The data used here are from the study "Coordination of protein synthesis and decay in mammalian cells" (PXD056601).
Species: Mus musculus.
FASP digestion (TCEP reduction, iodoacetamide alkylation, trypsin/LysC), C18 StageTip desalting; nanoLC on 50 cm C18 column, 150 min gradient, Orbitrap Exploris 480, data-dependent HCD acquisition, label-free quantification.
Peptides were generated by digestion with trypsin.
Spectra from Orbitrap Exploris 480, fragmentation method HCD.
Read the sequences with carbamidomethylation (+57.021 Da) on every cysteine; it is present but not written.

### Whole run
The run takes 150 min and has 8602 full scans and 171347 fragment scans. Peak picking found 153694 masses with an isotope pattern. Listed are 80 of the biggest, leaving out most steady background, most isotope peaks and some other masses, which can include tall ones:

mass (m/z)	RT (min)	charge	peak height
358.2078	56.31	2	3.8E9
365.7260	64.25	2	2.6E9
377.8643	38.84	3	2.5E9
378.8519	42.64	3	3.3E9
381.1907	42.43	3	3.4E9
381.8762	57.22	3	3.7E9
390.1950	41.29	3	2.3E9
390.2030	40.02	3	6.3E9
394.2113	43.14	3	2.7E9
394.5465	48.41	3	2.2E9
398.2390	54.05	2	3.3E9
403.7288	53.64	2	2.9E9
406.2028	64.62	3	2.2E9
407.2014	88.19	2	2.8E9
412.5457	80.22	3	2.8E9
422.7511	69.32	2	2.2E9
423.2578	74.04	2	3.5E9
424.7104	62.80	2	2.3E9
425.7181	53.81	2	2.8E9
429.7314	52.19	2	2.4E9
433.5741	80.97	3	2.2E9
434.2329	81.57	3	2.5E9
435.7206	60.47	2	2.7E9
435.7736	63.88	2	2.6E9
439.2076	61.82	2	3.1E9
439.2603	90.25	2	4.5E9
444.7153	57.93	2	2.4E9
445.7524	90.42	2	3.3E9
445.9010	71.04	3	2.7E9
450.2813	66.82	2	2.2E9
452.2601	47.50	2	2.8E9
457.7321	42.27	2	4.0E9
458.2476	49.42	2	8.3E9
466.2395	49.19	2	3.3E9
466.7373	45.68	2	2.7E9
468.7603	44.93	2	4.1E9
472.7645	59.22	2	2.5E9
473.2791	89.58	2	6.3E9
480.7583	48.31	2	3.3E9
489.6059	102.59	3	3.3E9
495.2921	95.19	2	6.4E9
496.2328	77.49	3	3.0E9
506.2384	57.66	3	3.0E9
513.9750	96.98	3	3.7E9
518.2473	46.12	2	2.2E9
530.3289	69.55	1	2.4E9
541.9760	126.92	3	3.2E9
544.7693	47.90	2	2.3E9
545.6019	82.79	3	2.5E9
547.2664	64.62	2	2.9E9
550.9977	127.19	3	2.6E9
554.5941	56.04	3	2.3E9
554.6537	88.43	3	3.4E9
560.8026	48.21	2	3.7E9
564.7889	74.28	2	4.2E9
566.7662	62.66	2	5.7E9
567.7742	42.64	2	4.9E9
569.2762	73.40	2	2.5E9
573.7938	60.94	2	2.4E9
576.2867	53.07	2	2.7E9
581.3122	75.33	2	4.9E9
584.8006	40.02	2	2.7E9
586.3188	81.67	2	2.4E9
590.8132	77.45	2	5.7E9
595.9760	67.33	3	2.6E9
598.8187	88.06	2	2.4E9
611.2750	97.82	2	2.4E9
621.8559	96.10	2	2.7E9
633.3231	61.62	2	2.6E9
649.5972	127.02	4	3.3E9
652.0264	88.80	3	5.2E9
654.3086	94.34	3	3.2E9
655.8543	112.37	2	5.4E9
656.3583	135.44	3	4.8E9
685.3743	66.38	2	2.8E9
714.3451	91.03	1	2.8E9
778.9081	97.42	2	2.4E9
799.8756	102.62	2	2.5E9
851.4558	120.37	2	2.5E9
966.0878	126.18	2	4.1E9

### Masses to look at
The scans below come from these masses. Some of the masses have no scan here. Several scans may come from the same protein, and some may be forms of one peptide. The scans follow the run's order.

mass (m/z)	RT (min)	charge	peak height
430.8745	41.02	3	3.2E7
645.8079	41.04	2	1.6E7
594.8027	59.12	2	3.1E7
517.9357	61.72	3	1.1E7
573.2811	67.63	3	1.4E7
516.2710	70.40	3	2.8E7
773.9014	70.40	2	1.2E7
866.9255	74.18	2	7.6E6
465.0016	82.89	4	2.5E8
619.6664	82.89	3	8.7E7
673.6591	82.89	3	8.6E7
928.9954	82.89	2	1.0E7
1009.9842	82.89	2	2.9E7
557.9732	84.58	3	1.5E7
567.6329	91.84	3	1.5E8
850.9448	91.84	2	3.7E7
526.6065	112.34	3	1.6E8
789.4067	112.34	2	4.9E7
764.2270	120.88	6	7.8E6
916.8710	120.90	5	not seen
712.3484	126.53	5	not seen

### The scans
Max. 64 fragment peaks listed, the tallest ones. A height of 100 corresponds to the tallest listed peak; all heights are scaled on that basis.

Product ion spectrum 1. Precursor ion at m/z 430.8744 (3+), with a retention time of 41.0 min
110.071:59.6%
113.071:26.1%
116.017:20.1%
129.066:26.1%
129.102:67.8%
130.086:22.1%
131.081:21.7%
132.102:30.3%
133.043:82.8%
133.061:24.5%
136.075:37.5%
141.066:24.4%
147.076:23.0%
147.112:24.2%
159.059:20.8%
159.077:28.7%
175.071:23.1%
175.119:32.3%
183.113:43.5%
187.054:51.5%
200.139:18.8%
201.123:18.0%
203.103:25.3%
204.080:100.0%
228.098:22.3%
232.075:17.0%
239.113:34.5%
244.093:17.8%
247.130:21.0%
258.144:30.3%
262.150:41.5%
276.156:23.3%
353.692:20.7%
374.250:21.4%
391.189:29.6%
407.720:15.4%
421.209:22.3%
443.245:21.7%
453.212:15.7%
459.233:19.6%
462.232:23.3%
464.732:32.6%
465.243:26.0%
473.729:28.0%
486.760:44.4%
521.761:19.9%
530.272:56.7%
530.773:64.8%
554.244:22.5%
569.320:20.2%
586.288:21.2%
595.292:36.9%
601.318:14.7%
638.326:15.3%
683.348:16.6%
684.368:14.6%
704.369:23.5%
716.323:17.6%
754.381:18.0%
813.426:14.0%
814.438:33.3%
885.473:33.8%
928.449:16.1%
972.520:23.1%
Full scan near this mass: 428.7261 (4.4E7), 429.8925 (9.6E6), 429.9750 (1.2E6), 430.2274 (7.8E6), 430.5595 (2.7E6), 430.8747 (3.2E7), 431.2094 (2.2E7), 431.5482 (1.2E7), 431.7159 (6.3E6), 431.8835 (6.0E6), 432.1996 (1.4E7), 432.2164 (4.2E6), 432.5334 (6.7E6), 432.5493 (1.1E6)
Peptide matches:
* CASSAGRPKEDL [99%]
Assignments:
mz,ion
132.102,y1
247.130,y2
601.318,y5
814.438,y7
407.720,y7 2+
885.473,y8
443.245,y8 2+
972.520,y9
486.760,y9 2+
530.272,y10 2+
232.075,b2
521.761,y10-NH3 2+
133.043,a1
204.080,a2
530.773,y10 2+ isotope

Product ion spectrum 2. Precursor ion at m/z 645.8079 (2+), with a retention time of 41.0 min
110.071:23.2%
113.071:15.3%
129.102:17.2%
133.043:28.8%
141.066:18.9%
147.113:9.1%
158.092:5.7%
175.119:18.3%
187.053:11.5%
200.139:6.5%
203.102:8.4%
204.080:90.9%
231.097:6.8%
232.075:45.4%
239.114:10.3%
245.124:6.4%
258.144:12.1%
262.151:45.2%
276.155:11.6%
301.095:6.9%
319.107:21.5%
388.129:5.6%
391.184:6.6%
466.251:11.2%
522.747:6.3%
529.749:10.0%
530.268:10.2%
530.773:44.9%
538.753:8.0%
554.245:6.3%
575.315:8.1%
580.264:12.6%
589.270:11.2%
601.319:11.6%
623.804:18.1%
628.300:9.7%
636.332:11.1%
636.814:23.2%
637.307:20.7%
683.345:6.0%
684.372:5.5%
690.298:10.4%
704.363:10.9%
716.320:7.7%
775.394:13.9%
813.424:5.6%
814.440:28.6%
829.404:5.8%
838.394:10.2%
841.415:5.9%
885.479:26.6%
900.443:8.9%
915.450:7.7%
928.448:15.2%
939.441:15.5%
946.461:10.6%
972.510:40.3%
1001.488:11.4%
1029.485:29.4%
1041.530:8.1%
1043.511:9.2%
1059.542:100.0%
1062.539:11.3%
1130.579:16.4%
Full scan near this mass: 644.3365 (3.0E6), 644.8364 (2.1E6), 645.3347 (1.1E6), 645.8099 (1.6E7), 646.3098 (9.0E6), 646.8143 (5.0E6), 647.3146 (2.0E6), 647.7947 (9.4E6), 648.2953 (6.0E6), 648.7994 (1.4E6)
Same neutral mass as scan 1, at another charge and at about the same time. The peaks in common include scan 1's b2, y5, y7, y8 and y9.
Peptide matches:
* CASSAGRPKEDL [99%]
Assignments:
mz,ion
601.319,y5
814.440,y7
885.479,y8
972.510,y9
1059.542,y10
1130.579,y11
232.075,b2
319.107,b3
690.298,b7
915.450,b9
522.747,b10 2+
580.264,b11 2+
1041.530,y10-H2O
301.095,b3-H2O
388.129,b4-H2O
133.043,a1
204.080,a2
258.144,KE internal
Looks chimeric with: TEERAELAESR (2+), giving y1 175.119, b2 231.097, y2 262.151, y5 575.315, b6 716.320, y7 775.394, b7 829.404, b8 900.443, b9 1029.485

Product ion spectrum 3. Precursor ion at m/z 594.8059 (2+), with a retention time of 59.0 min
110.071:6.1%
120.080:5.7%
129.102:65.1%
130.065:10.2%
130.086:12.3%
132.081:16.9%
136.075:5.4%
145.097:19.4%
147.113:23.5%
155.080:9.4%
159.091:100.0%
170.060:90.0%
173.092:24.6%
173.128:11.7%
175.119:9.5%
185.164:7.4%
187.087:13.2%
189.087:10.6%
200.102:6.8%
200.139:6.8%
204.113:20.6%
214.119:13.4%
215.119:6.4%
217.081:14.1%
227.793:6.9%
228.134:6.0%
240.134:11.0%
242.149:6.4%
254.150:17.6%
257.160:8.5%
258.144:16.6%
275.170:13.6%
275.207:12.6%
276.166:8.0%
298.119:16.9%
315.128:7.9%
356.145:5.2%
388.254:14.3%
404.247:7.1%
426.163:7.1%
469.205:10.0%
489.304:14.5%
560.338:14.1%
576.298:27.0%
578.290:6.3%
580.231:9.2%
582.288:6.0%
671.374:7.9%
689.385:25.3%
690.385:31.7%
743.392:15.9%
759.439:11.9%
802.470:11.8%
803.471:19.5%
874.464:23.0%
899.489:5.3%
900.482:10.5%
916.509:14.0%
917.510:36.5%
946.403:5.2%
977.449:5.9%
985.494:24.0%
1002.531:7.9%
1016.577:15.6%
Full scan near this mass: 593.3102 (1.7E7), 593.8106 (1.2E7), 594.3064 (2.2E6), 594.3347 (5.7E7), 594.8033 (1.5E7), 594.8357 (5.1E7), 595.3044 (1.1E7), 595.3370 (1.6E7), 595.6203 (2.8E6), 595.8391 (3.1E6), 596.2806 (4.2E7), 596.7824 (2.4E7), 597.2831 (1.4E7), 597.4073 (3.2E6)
Peptide matches:
* WQDAQATLQK [99%]
Assignments:
mz,ion
147.113,y1
275.170,y2
388.254,y3
489.304,y4
560.338,y5
759.439,y7
874.464,y8
1002.531,y9
129.102,y1-H2O
130.086,y1-NH3
257.160,y2-H2O
258.144,y2-NH3
671.374,y6-NH3
985.494,y9-NH3
298.119,b2-NH3
315.128,QDA internal
159.091,imm W
Looks chimeric with: ATVNLLGDEKK (2+), giving b2 173.092, y2 275.207, y3 404.247, y5 576.298, y6 689.385, y7 802.470, y8 916.509

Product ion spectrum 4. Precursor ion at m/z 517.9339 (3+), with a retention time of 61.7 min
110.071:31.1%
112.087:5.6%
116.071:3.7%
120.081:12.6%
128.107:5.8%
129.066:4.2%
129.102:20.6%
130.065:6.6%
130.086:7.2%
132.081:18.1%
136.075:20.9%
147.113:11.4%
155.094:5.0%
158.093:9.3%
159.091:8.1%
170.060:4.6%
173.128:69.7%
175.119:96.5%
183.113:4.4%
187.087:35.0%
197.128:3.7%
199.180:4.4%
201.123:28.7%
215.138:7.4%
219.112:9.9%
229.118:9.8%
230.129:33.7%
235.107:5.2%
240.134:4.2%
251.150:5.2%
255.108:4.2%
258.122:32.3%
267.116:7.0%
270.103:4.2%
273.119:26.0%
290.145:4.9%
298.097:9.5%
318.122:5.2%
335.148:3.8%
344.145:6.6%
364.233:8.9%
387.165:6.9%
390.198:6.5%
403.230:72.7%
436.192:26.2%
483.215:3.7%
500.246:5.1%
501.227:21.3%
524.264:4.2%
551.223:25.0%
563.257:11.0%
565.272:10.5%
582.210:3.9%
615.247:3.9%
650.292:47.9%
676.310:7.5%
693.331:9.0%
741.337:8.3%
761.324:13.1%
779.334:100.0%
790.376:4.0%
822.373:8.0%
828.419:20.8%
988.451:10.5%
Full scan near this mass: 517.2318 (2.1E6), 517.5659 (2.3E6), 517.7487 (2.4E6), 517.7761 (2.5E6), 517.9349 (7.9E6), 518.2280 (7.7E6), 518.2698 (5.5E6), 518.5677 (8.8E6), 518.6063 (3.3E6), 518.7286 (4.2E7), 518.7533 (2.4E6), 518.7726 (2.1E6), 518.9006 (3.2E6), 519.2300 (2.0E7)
Peptide matches:
* TVLIHCPNNINEK [99%]
Assignments:
mz,ion
147.113,y1
390.198,y3
828.419,y7
988.451,y8
563.257,y9 2+
201.123,b2
129.102,y1-H2O
130.086,y1-NH3
187.087,y3-NH3 2+
183.113,b2-H2O
173.128,a2
364.233,LIH internal
524.264,LIHC internal
110.071,imm H

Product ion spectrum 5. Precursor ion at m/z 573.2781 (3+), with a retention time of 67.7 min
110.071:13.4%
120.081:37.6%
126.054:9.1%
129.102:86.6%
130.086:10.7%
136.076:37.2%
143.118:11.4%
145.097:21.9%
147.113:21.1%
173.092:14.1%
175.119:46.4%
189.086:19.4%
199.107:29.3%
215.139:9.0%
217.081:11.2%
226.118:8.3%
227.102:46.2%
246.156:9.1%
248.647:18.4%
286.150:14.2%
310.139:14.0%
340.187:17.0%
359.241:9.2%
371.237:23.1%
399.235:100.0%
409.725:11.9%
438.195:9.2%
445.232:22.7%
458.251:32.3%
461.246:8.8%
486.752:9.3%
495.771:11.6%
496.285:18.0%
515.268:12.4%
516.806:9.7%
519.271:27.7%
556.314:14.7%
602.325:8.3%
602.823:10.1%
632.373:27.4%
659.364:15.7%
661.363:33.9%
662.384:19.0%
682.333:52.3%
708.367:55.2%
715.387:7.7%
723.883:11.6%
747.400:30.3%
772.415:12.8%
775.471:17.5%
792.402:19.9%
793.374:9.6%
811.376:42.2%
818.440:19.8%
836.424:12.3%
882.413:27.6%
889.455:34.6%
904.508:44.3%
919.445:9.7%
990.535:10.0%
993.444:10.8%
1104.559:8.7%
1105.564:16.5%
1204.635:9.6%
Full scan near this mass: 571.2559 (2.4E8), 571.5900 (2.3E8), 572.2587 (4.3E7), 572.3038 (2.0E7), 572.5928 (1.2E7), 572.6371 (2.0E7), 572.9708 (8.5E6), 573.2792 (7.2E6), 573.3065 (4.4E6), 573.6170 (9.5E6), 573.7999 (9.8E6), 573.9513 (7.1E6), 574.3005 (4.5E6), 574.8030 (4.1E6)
Peptide matches:
* RELPPDQAEYCIAR [90%]
Assignments:
mz,ion
175.119,y1
246.156,y2
359.241,y3
519.271,y4
682.333,y5
811.376,y6
882.413,y7
286.150,b2
399.235,b3
496.285,b4
248.647,b4 2+
708.367,b6
836.424,b7
993.444,y8-NH3
889.455,b8-H2O
445.232,b8-H2O 2+
371.237,a3
310.139,PPD internal
340.187,ELP internal
438.195,PPDQ internal
136.076,imm Y

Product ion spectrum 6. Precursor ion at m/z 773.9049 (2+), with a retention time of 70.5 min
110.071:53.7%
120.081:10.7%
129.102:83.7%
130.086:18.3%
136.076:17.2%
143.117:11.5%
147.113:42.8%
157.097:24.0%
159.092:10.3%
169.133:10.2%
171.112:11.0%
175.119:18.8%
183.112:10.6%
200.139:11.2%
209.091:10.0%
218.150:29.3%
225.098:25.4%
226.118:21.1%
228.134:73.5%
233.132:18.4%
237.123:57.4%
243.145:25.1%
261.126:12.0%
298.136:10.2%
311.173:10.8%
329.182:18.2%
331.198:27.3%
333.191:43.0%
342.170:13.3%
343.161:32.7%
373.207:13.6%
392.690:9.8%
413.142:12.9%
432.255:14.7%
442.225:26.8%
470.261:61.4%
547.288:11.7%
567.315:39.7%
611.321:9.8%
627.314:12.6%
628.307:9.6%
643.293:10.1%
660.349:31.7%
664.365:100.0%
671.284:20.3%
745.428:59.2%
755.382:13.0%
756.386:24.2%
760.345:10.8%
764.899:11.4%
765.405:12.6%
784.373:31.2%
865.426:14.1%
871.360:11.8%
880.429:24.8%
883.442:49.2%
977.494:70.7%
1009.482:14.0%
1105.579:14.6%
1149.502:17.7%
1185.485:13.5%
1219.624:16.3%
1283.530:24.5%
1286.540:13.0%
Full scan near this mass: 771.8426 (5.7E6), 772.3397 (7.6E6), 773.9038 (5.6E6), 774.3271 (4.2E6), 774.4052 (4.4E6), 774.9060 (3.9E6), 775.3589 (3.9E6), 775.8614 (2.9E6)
Peptide matches:
* HSQNGFIVPPPPEK [99%]
Assignments:
mz,ion
147.113,y1
373.207,y3
470.261,y4
567.315,y5
664.365,y6
225.098,b2
671.284,b6
784.373,b7
392.690,b7 2+
883.442,b8
442.225,b8 2+
129.102,y1-H2O
130.086,y1-NH3
745.428,y7-H2O
865.426,b8-H2O
643.293,a6
764.899,precursor-H2O 2+
110.071,imm H
120.081,imm F
765.405,precursor-H2O 2+ isotope

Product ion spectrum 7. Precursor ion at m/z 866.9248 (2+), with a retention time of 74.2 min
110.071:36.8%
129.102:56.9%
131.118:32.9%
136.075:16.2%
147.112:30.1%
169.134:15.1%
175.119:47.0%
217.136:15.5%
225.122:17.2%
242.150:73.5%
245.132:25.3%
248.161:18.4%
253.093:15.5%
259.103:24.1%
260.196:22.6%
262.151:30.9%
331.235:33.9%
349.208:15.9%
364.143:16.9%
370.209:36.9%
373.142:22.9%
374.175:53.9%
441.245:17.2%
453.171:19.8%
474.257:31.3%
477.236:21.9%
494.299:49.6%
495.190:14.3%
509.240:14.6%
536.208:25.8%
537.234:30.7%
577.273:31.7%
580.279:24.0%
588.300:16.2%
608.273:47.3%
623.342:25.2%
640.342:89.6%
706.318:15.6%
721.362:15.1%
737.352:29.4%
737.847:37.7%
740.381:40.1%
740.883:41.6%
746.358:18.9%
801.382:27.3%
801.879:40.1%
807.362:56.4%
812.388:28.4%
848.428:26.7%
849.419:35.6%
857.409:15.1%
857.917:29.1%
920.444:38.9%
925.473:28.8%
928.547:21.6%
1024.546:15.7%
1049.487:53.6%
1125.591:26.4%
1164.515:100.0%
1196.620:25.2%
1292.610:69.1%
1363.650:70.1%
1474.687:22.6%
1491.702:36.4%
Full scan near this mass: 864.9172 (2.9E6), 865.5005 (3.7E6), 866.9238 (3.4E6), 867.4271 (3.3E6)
Peptide matches:
* LQQAKDEITEWESR [99%]
Assignments:
mz,ion
175.119,y1
262.151,y2
577.273,y4
706.318,y5
807.362,y6
920.444,y7
1049.487,y8
1164.515,y9
1292.610,y10
1363.650,y11
1491.702,y12
746.358,y12 2+
242.150,b2
370.209,b3
441.245,b4
1474.687,y12-NH3
737.352,y12-H2O 2+
737.847,y12-NH3 2+
801.382,y13-H2O 2+
801.879,y13-NH3 2+
225.122,b2-NH3
857.917,precursor-H2O 2+

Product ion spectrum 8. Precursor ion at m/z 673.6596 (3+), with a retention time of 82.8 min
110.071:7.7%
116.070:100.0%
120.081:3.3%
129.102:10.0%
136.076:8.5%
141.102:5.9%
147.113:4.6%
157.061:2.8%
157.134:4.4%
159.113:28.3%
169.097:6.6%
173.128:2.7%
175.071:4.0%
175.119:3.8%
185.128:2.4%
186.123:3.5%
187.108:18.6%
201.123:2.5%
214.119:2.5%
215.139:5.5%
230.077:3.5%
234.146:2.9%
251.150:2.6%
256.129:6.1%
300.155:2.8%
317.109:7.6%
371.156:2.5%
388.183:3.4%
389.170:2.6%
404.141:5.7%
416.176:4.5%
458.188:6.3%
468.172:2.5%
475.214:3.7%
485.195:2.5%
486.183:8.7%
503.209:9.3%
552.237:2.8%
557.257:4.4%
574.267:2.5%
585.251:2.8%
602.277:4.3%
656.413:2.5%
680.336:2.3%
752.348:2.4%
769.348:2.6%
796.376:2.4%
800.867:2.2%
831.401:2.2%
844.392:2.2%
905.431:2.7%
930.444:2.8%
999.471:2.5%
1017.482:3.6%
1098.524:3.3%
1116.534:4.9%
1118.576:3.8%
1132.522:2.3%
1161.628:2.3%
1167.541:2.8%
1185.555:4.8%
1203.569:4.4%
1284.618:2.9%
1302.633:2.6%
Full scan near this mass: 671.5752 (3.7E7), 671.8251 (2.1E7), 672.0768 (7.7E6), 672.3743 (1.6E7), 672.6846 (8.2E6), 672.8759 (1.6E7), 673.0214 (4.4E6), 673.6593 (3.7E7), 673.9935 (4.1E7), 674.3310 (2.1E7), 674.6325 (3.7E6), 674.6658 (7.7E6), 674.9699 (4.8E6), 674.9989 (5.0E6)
Peptide matches:
* VSSDNVADLHDKYSSVSVP [90%]
Assignments:
mz,ion
116.070,y1
215.139,y2
187.108,b2
389.170,b4
503.209,b5
602.277,b6
169.097,b2-H2O
256.129,b3-H2O
371.156,b4-H2O
485.195,b5-H2O
486.183,b5-NH3
585.251,b6-NH3
800.867,b15-H2O 2+
159.113,a2
475.214,a5
157.061,SS-H2O internal
175.071,SS internal
186.123,NV-CO internal
214.119,NV internal
230.077,DN internal
251.150,LH internal
300.155,ADL internal
317.109,SDN internal
404.141,SSDN internal
416.176,SDNV internal
110.071,imm H
136.076,imm Y

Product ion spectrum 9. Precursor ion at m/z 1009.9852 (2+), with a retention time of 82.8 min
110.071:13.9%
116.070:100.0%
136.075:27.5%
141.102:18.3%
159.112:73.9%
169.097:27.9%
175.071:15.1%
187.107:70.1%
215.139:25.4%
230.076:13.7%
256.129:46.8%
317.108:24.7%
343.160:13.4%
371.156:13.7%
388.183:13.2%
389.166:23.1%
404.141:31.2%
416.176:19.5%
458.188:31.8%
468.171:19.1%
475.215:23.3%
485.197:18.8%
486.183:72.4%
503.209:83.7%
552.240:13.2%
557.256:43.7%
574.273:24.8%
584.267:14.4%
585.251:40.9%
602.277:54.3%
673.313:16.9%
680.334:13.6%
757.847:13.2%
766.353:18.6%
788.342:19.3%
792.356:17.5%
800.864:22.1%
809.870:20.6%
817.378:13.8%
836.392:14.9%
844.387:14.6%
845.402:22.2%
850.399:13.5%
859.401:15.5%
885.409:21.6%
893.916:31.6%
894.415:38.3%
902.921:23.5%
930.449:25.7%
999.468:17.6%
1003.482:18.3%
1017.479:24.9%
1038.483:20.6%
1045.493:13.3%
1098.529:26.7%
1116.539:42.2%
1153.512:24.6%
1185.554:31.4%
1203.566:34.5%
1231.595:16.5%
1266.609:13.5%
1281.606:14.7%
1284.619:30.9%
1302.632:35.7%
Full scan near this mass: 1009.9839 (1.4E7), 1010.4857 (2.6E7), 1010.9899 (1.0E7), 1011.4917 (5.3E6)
The same neutral mass as scan 8, in a different charge state and at about the same time. The peaks in common include that scan's b2, b4, b5, b6, y1 and y2.
Peptide matches:
* VSSDNVADLHDKYSSVSVP [99%]
Assignments:
mz,ion
116.070,y1
215.139,y2
187.107,b2
389.166,b4
503.209,b5
602.277,b6
673.313,b7
788.342,b8
1038.483,b10
1153.512,b11
1281.606,b12
766.353,b14 2+
809.870,b15 2+
859.401,b16 2+
902.921,b17 2+
169.097,b2-H2O
256.129,b3-H2O
371.156,b4-H2O
485.197,b5-H2O
486.183,b5-NH3
584.267,b6-H2O
585.251,b6-NH3
757.847,b14-NH3 2+
800.864,b15-H2O 2+
850.399,b16-H2O 2+
893.916,b17-H2O 2+
894.415,b17-NH3 2+
159.112,a2
475.215,a5
175.071,SS internal
230.076,DN internal
317.108,SDN internal
404.141,SSDN internal
416.176,SDNV internal
110.071,imm H
136.075,imm Y

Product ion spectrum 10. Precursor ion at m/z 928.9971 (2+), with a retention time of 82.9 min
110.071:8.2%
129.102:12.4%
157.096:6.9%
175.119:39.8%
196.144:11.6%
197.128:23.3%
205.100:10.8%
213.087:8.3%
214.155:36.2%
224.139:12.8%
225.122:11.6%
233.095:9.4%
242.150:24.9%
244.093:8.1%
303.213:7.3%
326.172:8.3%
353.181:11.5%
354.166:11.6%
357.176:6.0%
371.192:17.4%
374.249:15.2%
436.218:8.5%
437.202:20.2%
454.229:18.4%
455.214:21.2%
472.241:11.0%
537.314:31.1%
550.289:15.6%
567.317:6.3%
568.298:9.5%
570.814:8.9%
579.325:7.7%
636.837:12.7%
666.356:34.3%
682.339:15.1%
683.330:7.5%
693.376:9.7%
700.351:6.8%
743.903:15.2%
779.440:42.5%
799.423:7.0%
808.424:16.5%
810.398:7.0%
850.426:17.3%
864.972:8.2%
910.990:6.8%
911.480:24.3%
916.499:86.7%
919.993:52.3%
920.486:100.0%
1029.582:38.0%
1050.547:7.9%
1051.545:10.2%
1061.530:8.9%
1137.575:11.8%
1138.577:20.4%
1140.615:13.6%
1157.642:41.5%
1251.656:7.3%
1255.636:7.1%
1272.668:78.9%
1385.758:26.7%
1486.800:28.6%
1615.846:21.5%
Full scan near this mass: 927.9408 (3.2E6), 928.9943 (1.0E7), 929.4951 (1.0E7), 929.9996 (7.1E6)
Peptide matches:
* QLETIDQLHLEYAKR [99%]
Assignments:
mz,ion
175.119,y1
303.213,y2
374.249,y3
537.314,y4
666.356,y5
779.440,y6
916.499,y7
1029.582,y8
1157.642,y9
579.325,y9 2+
1272.668,y10
636.837,y10 2+
1385.758,y11
693.376,y11 2+
1486.800,y12
743.903,y12 2+
1615.846,y13
808.424,y13 2+
864.972,y14 2+
242.150,b2
371.192,b3
472.241,b4
700.351,b6
1140.615,y9-NH3
570.814,y9-NH3 2+
1255.636,y10-NH3
799.423,y13-H2O 2+
224.139,b2-H2O
225.122,b2-NH3
353.181,b3-H2O
354.166,b3-NH3
454.229,b4-H2O
455.214,b4-NH3
567.317,b5-H2O
568.298,b5-NH3
682.339,b6-H2O
683.330,b6-NH3
810.398,b7-H2O
1061.530,b9-NH3
214.155,a2
919.993,precursor-H2O 2+
920.486,precursor-NH3 2+
244.093,DQ internal
357.176,IDQ internal
110.071,imm H

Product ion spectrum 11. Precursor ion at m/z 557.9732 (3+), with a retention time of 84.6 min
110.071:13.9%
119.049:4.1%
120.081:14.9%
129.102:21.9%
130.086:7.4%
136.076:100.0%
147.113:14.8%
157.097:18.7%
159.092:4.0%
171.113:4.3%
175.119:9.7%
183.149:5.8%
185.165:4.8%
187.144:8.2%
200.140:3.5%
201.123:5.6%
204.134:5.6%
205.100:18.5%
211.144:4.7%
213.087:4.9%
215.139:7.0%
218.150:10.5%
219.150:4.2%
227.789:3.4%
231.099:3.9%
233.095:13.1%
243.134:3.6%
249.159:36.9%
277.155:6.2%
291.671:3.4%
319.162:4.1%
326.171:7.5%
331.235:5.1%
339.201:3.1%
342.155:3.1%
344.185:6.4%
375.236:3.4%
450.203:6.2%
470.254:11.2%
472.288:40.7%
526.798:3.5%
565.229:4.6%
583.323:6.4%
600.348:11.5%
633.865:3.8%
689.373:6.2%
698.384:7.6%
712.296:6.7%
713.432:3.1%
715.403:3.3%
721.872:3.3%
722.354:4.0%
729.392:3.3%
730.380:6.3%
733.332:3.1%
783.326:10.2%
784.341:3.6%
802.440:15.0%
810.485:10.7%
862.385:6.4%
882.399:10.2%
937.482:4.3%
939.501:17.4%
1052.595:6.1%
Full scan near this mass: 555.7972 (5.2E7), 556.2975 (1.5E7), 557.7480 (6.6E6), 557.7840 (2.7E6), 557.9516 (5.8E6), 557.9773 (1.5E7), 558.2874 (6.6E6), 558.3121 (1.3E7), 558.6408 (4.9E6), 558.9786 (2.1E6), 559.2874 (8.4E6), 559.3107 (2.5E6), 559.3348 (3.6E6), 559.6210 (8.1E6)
Peptide matches:
* YLETLLHSQQQLAK [99%]
Assignments:
mz,ion
147.113,y1
218.150,y2
331.235,y3
715.403,y6
802.440,y7
939.501,y8
470.254,y8 2+
1052.595,y9
526.798,y9 2+
633.865,y11 2+
698.384,y12 2+
277.155,b2
129.102,y1-H2O
130.086,y1-NH3
200.140,y2-H2O
201.123,y2-NH3
689.373,y12-H2O 2+
249.159,a2
187.144,TL-CO internal
213.087,ET-H2O internal
215.139,TL internal
231.099,ET internal
243.134,LE internal
326.171,LET-H2O internal
344.185,LET internal
110.071,imm H
136.076,imm Y

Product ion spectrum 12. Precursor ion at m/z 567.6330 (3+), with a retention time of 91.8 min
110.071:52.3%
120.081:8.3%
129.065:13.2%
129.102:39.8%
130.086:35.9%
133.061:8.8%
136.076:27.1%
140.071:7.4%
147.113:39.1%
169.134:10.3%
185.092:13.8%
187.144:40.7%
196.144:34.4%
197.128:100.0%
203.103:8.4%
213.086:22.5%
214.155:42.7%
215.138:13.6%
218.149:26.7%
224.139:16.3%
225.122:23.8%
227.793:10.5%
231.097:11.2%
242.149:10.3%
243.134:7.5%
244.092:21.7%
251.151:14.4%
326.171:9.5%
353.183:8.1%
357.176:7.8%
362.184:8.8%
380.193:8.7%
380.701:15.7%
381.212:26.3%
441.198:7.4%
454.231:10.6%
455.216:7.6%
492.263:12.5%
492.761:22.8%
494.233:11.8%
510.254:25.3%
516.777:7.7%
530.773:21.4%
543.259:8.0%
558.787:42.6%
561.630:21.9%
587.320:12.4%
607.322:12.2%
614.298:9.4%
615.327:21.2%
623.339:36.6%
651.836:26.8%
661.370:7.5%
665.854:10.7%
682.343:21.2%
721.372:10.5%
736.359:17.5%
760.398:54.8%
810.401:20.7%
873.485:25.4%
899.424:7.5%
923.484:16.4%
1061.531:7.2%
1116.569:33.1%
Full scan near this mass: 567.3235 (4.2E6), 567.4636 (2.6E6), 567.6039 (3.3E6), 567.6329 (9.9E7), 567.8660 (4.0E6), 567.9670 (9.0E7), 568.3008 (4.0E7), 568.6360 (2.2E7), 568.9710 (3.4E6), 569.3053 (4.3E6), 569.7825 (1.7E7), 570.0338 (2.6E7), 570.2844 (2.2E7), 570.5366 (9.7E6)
Compared with scan 10, the neutral mass is about 156.10 Da lighter. Shared peaks include scan 10's b2. Moved by the same mass: that scan's y2 to 147.113 (y1 here), y3 to 218.149 (y2 here), y4 to 381.212 (y3 here), y5 to 510.254 (y4 here), y6 to 623.339 (y5 here).
Peptide matches:
* QLETIDQLHLEYAK [99%]
Assignments:
mz,ion
147.113,y1
218.149,y2
381.212,y3
510.254,y4
623.339,y5
760.398,y6
380.701,y6 2+
873.485,y7
1116.569,y9
558.787,y9 2+
615.327,y10 2+
665.854,y11 2+
242.149,b2
129.102,y1-H2O
130.086,y1-NH3
492.263,y8-H2O 2+
492.761,y8-NH3 2+
721.372,y12-H2O 2+
224.139,b2-H2O
225.122,b2-NH3
353.183,b3-H2O
454.231,b4-H2O
455.216,b4-NH3
682.343,b6-H2O
810.401,b7-H2O
923.484,b8-H2O
1061.531,b9-NH3
530.773,b9-H2O 2+
587.320,b10-H2O 2+
651.836,b11-H2O 2+
214.155,a2
561.630,precursor-H2O 3+
187.144,TI-CO internal
197.128,TI-H2O internal
203.103,ET-CO internal
213.086,ET-H2O internal
215.138,TI internal
231.097,ET internal
243.134,LE internal
244.092,DQ internal
251.151,LH internal
357.176,IDQ internal
362.184,HLE-H2O internal
380.193,HLE internal
494.233,DQLH internal
543.259,HLEY internal
110.071,imm H
136.076,imm Y

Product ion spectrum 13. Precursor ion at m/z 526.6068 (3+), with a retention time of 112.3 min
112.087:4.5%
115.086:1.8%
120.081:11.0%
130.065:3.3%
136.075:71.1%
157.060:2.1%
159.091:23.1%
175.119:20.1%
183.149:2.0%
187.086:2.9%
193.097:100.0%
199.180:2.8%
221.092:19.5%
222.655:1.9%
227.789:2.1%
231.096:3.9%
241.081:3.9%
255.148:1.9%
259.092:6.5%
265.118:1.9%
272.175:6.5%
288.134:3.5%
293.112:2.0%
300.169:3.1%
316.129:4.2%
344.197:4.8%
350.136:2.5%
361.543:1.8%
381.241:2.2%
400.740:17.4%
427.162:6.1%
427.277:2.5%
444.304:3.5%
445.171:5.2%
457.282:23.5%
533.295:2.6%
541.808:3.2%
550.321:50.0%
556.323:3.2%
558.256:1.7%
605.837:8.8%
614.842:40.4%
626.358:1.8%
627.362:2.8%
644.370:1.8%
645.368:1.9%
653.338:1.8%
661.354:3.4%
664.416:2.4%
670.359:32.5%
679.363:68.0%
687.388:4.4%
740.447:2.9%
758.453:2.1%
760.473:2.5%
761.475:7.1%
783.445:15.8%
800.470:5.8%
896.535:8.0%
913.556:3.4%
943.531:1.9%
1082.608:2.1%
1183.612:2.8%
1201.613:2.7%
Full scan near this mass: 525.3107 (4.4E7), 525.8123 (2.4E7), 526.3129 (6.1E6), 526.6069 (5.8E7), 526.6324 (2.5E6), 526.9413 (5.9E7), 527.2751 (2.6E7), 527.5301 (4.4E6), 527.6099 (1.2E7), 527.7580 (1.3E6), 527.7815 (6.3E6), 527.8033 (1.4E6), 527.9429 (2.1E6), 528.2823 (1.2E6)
Peptide matches:
* GYEEWLLNEIRR [99%]
Assignments:
mz,ion
175.119,y1
444.304,y3
222.655,y3 2+
687.388,y5
344.197,y5 2+
800.470,y6
400.740,y6 2+
913.556,y7
457.282,y7 2+
550.321,y8 2+
614.842,y9 2+
679.363,y10 2+
221.092,b2
350.136,b3
427.277,y3-NH3
556.323,y4-NH3
670.359,y5-NH3
783.445,y6-NH3
896.535,y7-NH3
1082.608,y8-NH3
541.808,y8-NH3 2+
605.837,y9-H2O 2+
193.097,a2
231.096,EE-CO internal
241.081,EE-H2O internal
259.092,EE internal
265.118,YE-CO internal
272.175,WL-CO internal
288.134,EW-CO internal
293.112,YE internal
300.169,WL internal
316.129,EW internal
427.162,EEW-H2O internal
445.171,EEW internal
558.256,EEWL internal
112.087,imm R-NH3
136.075,imm Y
159.091,imm W

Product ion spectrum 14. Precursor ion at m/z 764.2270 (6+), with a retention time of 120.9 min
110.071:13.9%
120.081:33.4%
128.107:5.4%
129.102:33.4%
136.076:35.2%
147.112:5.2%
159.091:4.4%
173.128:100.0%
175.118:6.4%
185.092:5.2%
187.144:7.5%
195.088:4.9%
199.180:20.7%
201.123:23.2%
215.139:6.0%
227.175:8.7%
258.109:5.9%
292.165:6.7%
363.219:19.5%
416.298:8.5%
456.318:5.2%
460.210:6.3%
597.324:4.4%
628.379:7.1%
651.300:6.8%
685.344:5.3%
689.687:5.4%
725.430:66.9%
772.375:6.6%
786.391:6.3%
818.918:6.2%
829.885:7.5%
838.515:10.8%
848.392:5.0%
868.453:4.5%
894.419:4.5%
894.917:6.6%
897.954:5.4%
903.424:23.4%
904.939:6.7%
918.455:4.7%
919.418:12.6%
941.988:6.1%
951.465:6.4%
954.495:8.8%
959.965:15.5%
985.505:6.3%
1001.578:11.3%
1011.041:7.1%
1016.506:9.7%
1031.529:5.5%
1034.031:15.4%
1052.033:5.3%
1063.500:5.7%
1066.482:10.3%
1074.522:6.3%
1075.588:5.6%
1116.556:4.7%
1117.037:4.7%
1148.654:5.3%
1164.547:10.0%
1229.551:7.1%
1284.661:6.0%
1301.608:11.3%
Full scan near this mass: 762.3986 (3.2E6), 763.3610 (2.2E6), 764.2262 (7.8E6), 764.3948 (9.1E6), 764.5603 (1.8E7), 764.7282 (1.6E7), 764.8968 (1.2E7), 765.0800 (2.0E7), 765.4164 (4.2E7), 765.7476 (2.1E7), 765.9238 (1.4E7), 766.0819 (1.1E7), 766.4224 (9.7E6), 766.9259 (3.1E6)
Peptide matches:
* SIVDYKPSLDLLEQQHQLIQEALIFDNKHTNYTMEHIR [90%]
Assignments:
mz,ion
175.118,y1
685.344,y5
786.391,y6
1063.500,y8
1164.547,y9
1301.608,y10
651.300,y10 2+
772.375,y12 2+
829.885,y13 2+
903.424,y14 2+
959.965,y15 2+
1016.506,y16 2+
1052.033,y17 2+
1116.556,y18 2+
201.123,b2
894.419,y14-H2O 2+
894.917,y14-NH3 2+
1284.661,y21-H2O 2+
173.128,a2
185.092,PS internal
258.109,EQ internal
292.165,YK internal
110.071,imm H
120.081,imm F
136.076,imm Y
Looks chimeric with: LLPSFVSSENAFYLPPDLRK (3+), giving y1 147.112, b2 227.175, y3 416.298, y5 628.379, y6 725.430, y7 838.515, y8 1001.578

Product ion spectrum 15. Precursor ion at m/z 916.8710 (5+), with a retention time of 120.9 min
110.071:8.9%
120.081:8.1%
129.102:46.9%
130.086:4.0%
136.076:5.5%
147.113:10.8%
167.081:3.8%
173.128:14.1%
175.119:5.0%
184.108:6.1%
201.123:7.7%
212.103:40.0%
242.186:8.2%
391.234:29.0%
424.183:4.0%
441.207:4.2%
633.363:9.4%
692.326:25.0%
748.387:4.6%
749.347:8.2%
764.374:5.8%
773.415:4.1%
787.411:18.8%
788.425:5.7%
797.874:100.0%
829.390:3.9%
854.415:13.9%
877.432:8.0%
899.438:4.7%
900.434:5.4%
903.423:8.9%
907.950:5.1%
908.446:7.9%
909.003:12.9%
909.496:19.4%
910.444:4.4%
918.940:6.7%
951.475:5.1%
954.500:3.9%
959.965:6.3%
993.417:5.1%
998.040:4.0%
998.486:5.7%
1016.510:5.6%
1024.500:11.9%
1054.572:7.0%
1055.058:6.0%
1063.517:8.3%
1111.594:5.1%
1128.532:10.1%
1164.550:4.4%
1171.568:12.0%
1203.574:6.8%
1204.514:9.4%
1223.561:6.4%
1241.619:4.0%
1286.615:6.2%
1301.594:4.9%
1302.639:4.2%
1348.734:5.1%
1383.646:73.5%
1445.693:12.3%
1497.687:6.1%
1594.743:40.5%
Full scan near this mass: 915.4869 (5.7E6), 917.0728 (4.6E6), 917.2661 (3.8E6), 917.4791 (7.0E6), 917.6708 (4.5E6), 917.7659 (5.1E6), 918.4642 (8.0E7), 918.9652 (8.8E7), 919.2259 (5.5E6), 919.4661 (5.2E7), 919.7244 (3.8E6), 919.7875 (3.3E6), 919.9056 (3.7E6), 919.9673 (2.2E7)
Same neutral mass as scan 14, in a different charge state and at about the same time. The peaks in common include that scan's b2, y1, y8, y9, y10, y14 2+, y15 2+ and y16 2+.
Peptide matches:
* SIVDYKPSLDLLEQQHQLIQEALIFDNKHTNYTMEHIR [60%]
Assignments:
mz,ion
175.119,y1
1063.517,y8
1164.550,y9
1301.594,y10
903.423,y14 2+
959.965,y15 2+
1016.510,y16 2+
201.123,b2
1054.572,b18 2+
1171.568,y19-H2O 2+
173.128,a2
110.071,imm H
120.081,imm F
136.076,imm Y

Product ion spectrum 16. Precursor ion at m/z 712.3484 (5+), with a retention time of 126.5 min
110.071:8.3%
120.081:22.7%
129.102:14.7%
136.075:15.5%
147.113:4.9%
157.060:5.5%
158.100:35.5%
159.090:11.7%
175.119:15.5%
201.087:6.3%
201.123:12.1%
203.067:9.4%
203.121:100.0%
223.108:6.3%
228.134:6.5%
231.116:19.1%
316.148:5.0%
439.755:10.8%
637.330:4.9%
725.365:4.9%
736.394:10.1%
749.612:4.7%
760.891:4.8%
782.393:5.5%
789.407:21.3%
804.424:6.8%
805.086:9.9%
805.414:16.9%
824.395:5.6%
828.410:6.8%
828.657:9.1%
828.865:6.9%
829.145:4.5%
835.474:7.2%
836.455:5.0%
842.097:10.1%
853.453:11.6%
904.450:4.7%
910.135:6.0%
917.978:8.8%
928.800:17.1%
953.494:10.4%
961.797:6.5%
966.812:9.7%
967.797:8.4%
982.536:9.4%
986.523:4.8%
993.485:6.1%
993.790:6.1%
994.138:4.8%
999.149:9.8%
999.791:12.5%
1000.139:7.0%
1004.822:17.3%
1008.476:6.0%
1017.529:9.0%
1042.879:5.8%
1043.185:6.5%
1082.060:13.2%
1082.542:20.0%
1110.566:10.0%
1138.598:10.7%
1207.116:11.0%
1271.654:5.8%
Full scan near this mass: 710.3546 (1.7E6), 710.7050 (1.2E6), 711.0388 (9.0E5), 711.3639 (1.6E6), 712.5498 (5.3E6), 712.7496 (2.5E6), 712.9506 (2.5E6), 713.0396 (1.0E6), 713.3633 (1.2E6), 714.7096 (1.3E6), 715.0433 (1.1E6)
Peptide matches:
* MVSDINNGWQHLEQAEKGYEEWLLNEIRR [99%]
Assignments:
mz,ion
175.119,y1
760.891,y11 2+
789.407,y12 2+
853.453,y13 2+
917.978,y14 2+
953.494,y15 2+
1017.529,y16 2+
1138.598,y18 2+
1207.116,y19 2+
805.086,y19 3+
928.800,y22 3+
966.812,y23 3+
1004.822,y24 3+
231.116,b2
203.121,a2
201.087,AE internal
203.067,SD internal
228.134,IN internal
316.148,SDI internal
110.071,imm H
136.075,imm Y
159.090,imm W
805.414,y19 3+ isotope

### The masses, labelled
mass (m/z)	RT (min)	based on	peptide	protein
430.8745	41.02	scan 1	CASSAGRPKEDL	Sumf2
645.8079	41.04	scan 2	CASSAGRPKEDL	Sumf2
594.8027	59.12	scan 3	WQDAQATLQK	Snx1
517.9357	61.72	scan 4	TVLIHCPNNINEK	Mtpap
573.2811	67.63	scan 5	RELPPDQAEYCIAR	Actn4 (or a close relative)
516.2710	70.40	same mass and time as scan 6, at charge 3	HSQNGFIVPPPPEK	Snx1
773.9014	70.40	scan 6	HSQNGFIVPPPPEK	Snx1
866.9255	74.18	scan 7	LQQAKDEITEWESR	Snx1
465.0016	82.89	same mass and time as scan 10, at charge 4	QLETIDQLHLEYAKR	Actn4
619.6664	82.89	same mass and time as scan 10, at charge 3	QLETIDQLHLEYAKR	Actn4
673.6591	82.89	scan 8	VSSDNVADLHDKYSSVSVP	Psmb5
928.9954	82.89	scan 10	QLETIDQLHLEYAKR	Actn4
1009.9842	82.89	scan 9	VSSDNVADLHDKYSSVSVP	Psmb5
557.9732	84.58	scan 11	YLETLLHSQQQLAK	Snx1
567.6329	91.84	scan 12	QLETIDQLHLEYAK	Actn4
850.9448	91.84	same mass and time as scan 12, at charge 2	QLETIDQLHLEYAK	Actn4
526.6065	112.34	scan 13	GYEEWLLNEIRR	Actn4 (or a close relative)
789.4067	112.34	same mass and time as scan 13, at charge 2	GYEEWLLNEIRR	Actn4 (or a close relative)
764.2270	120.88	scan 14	SIVDYKPSLDLLEQQHQLIQEALIFDNKHTNYTMEHIR	Actn4
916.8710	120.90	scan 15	SIVDYKPSLDLLEQQHQLIQEALIFDNKHTNYTMEHIR (uncertain)	Actn4, if the peptide is right
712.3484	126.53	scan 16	MVSDINNGWQHLEQAEKGYEEWLLNEIRR	Actn4

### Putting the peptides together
- Scans 3, 6, 7 and 11: 4 peptides of Sorting nexin-1 (Snx1, Q9WV80). These scans cover residues 201-214, 420-429, 446-459 and 496-509 of its 522 residues.
- Scans 5, 10, 12, 13, 14 and 16: 6 peptides of Alpha-actinin-4 (Actn4, P57780). These scans cover residues 380-408, 523-537, 697-734 and 870-883 of its 912 residues. 2 of the peptides could also come from a close relative. Scan 15 may belong here too.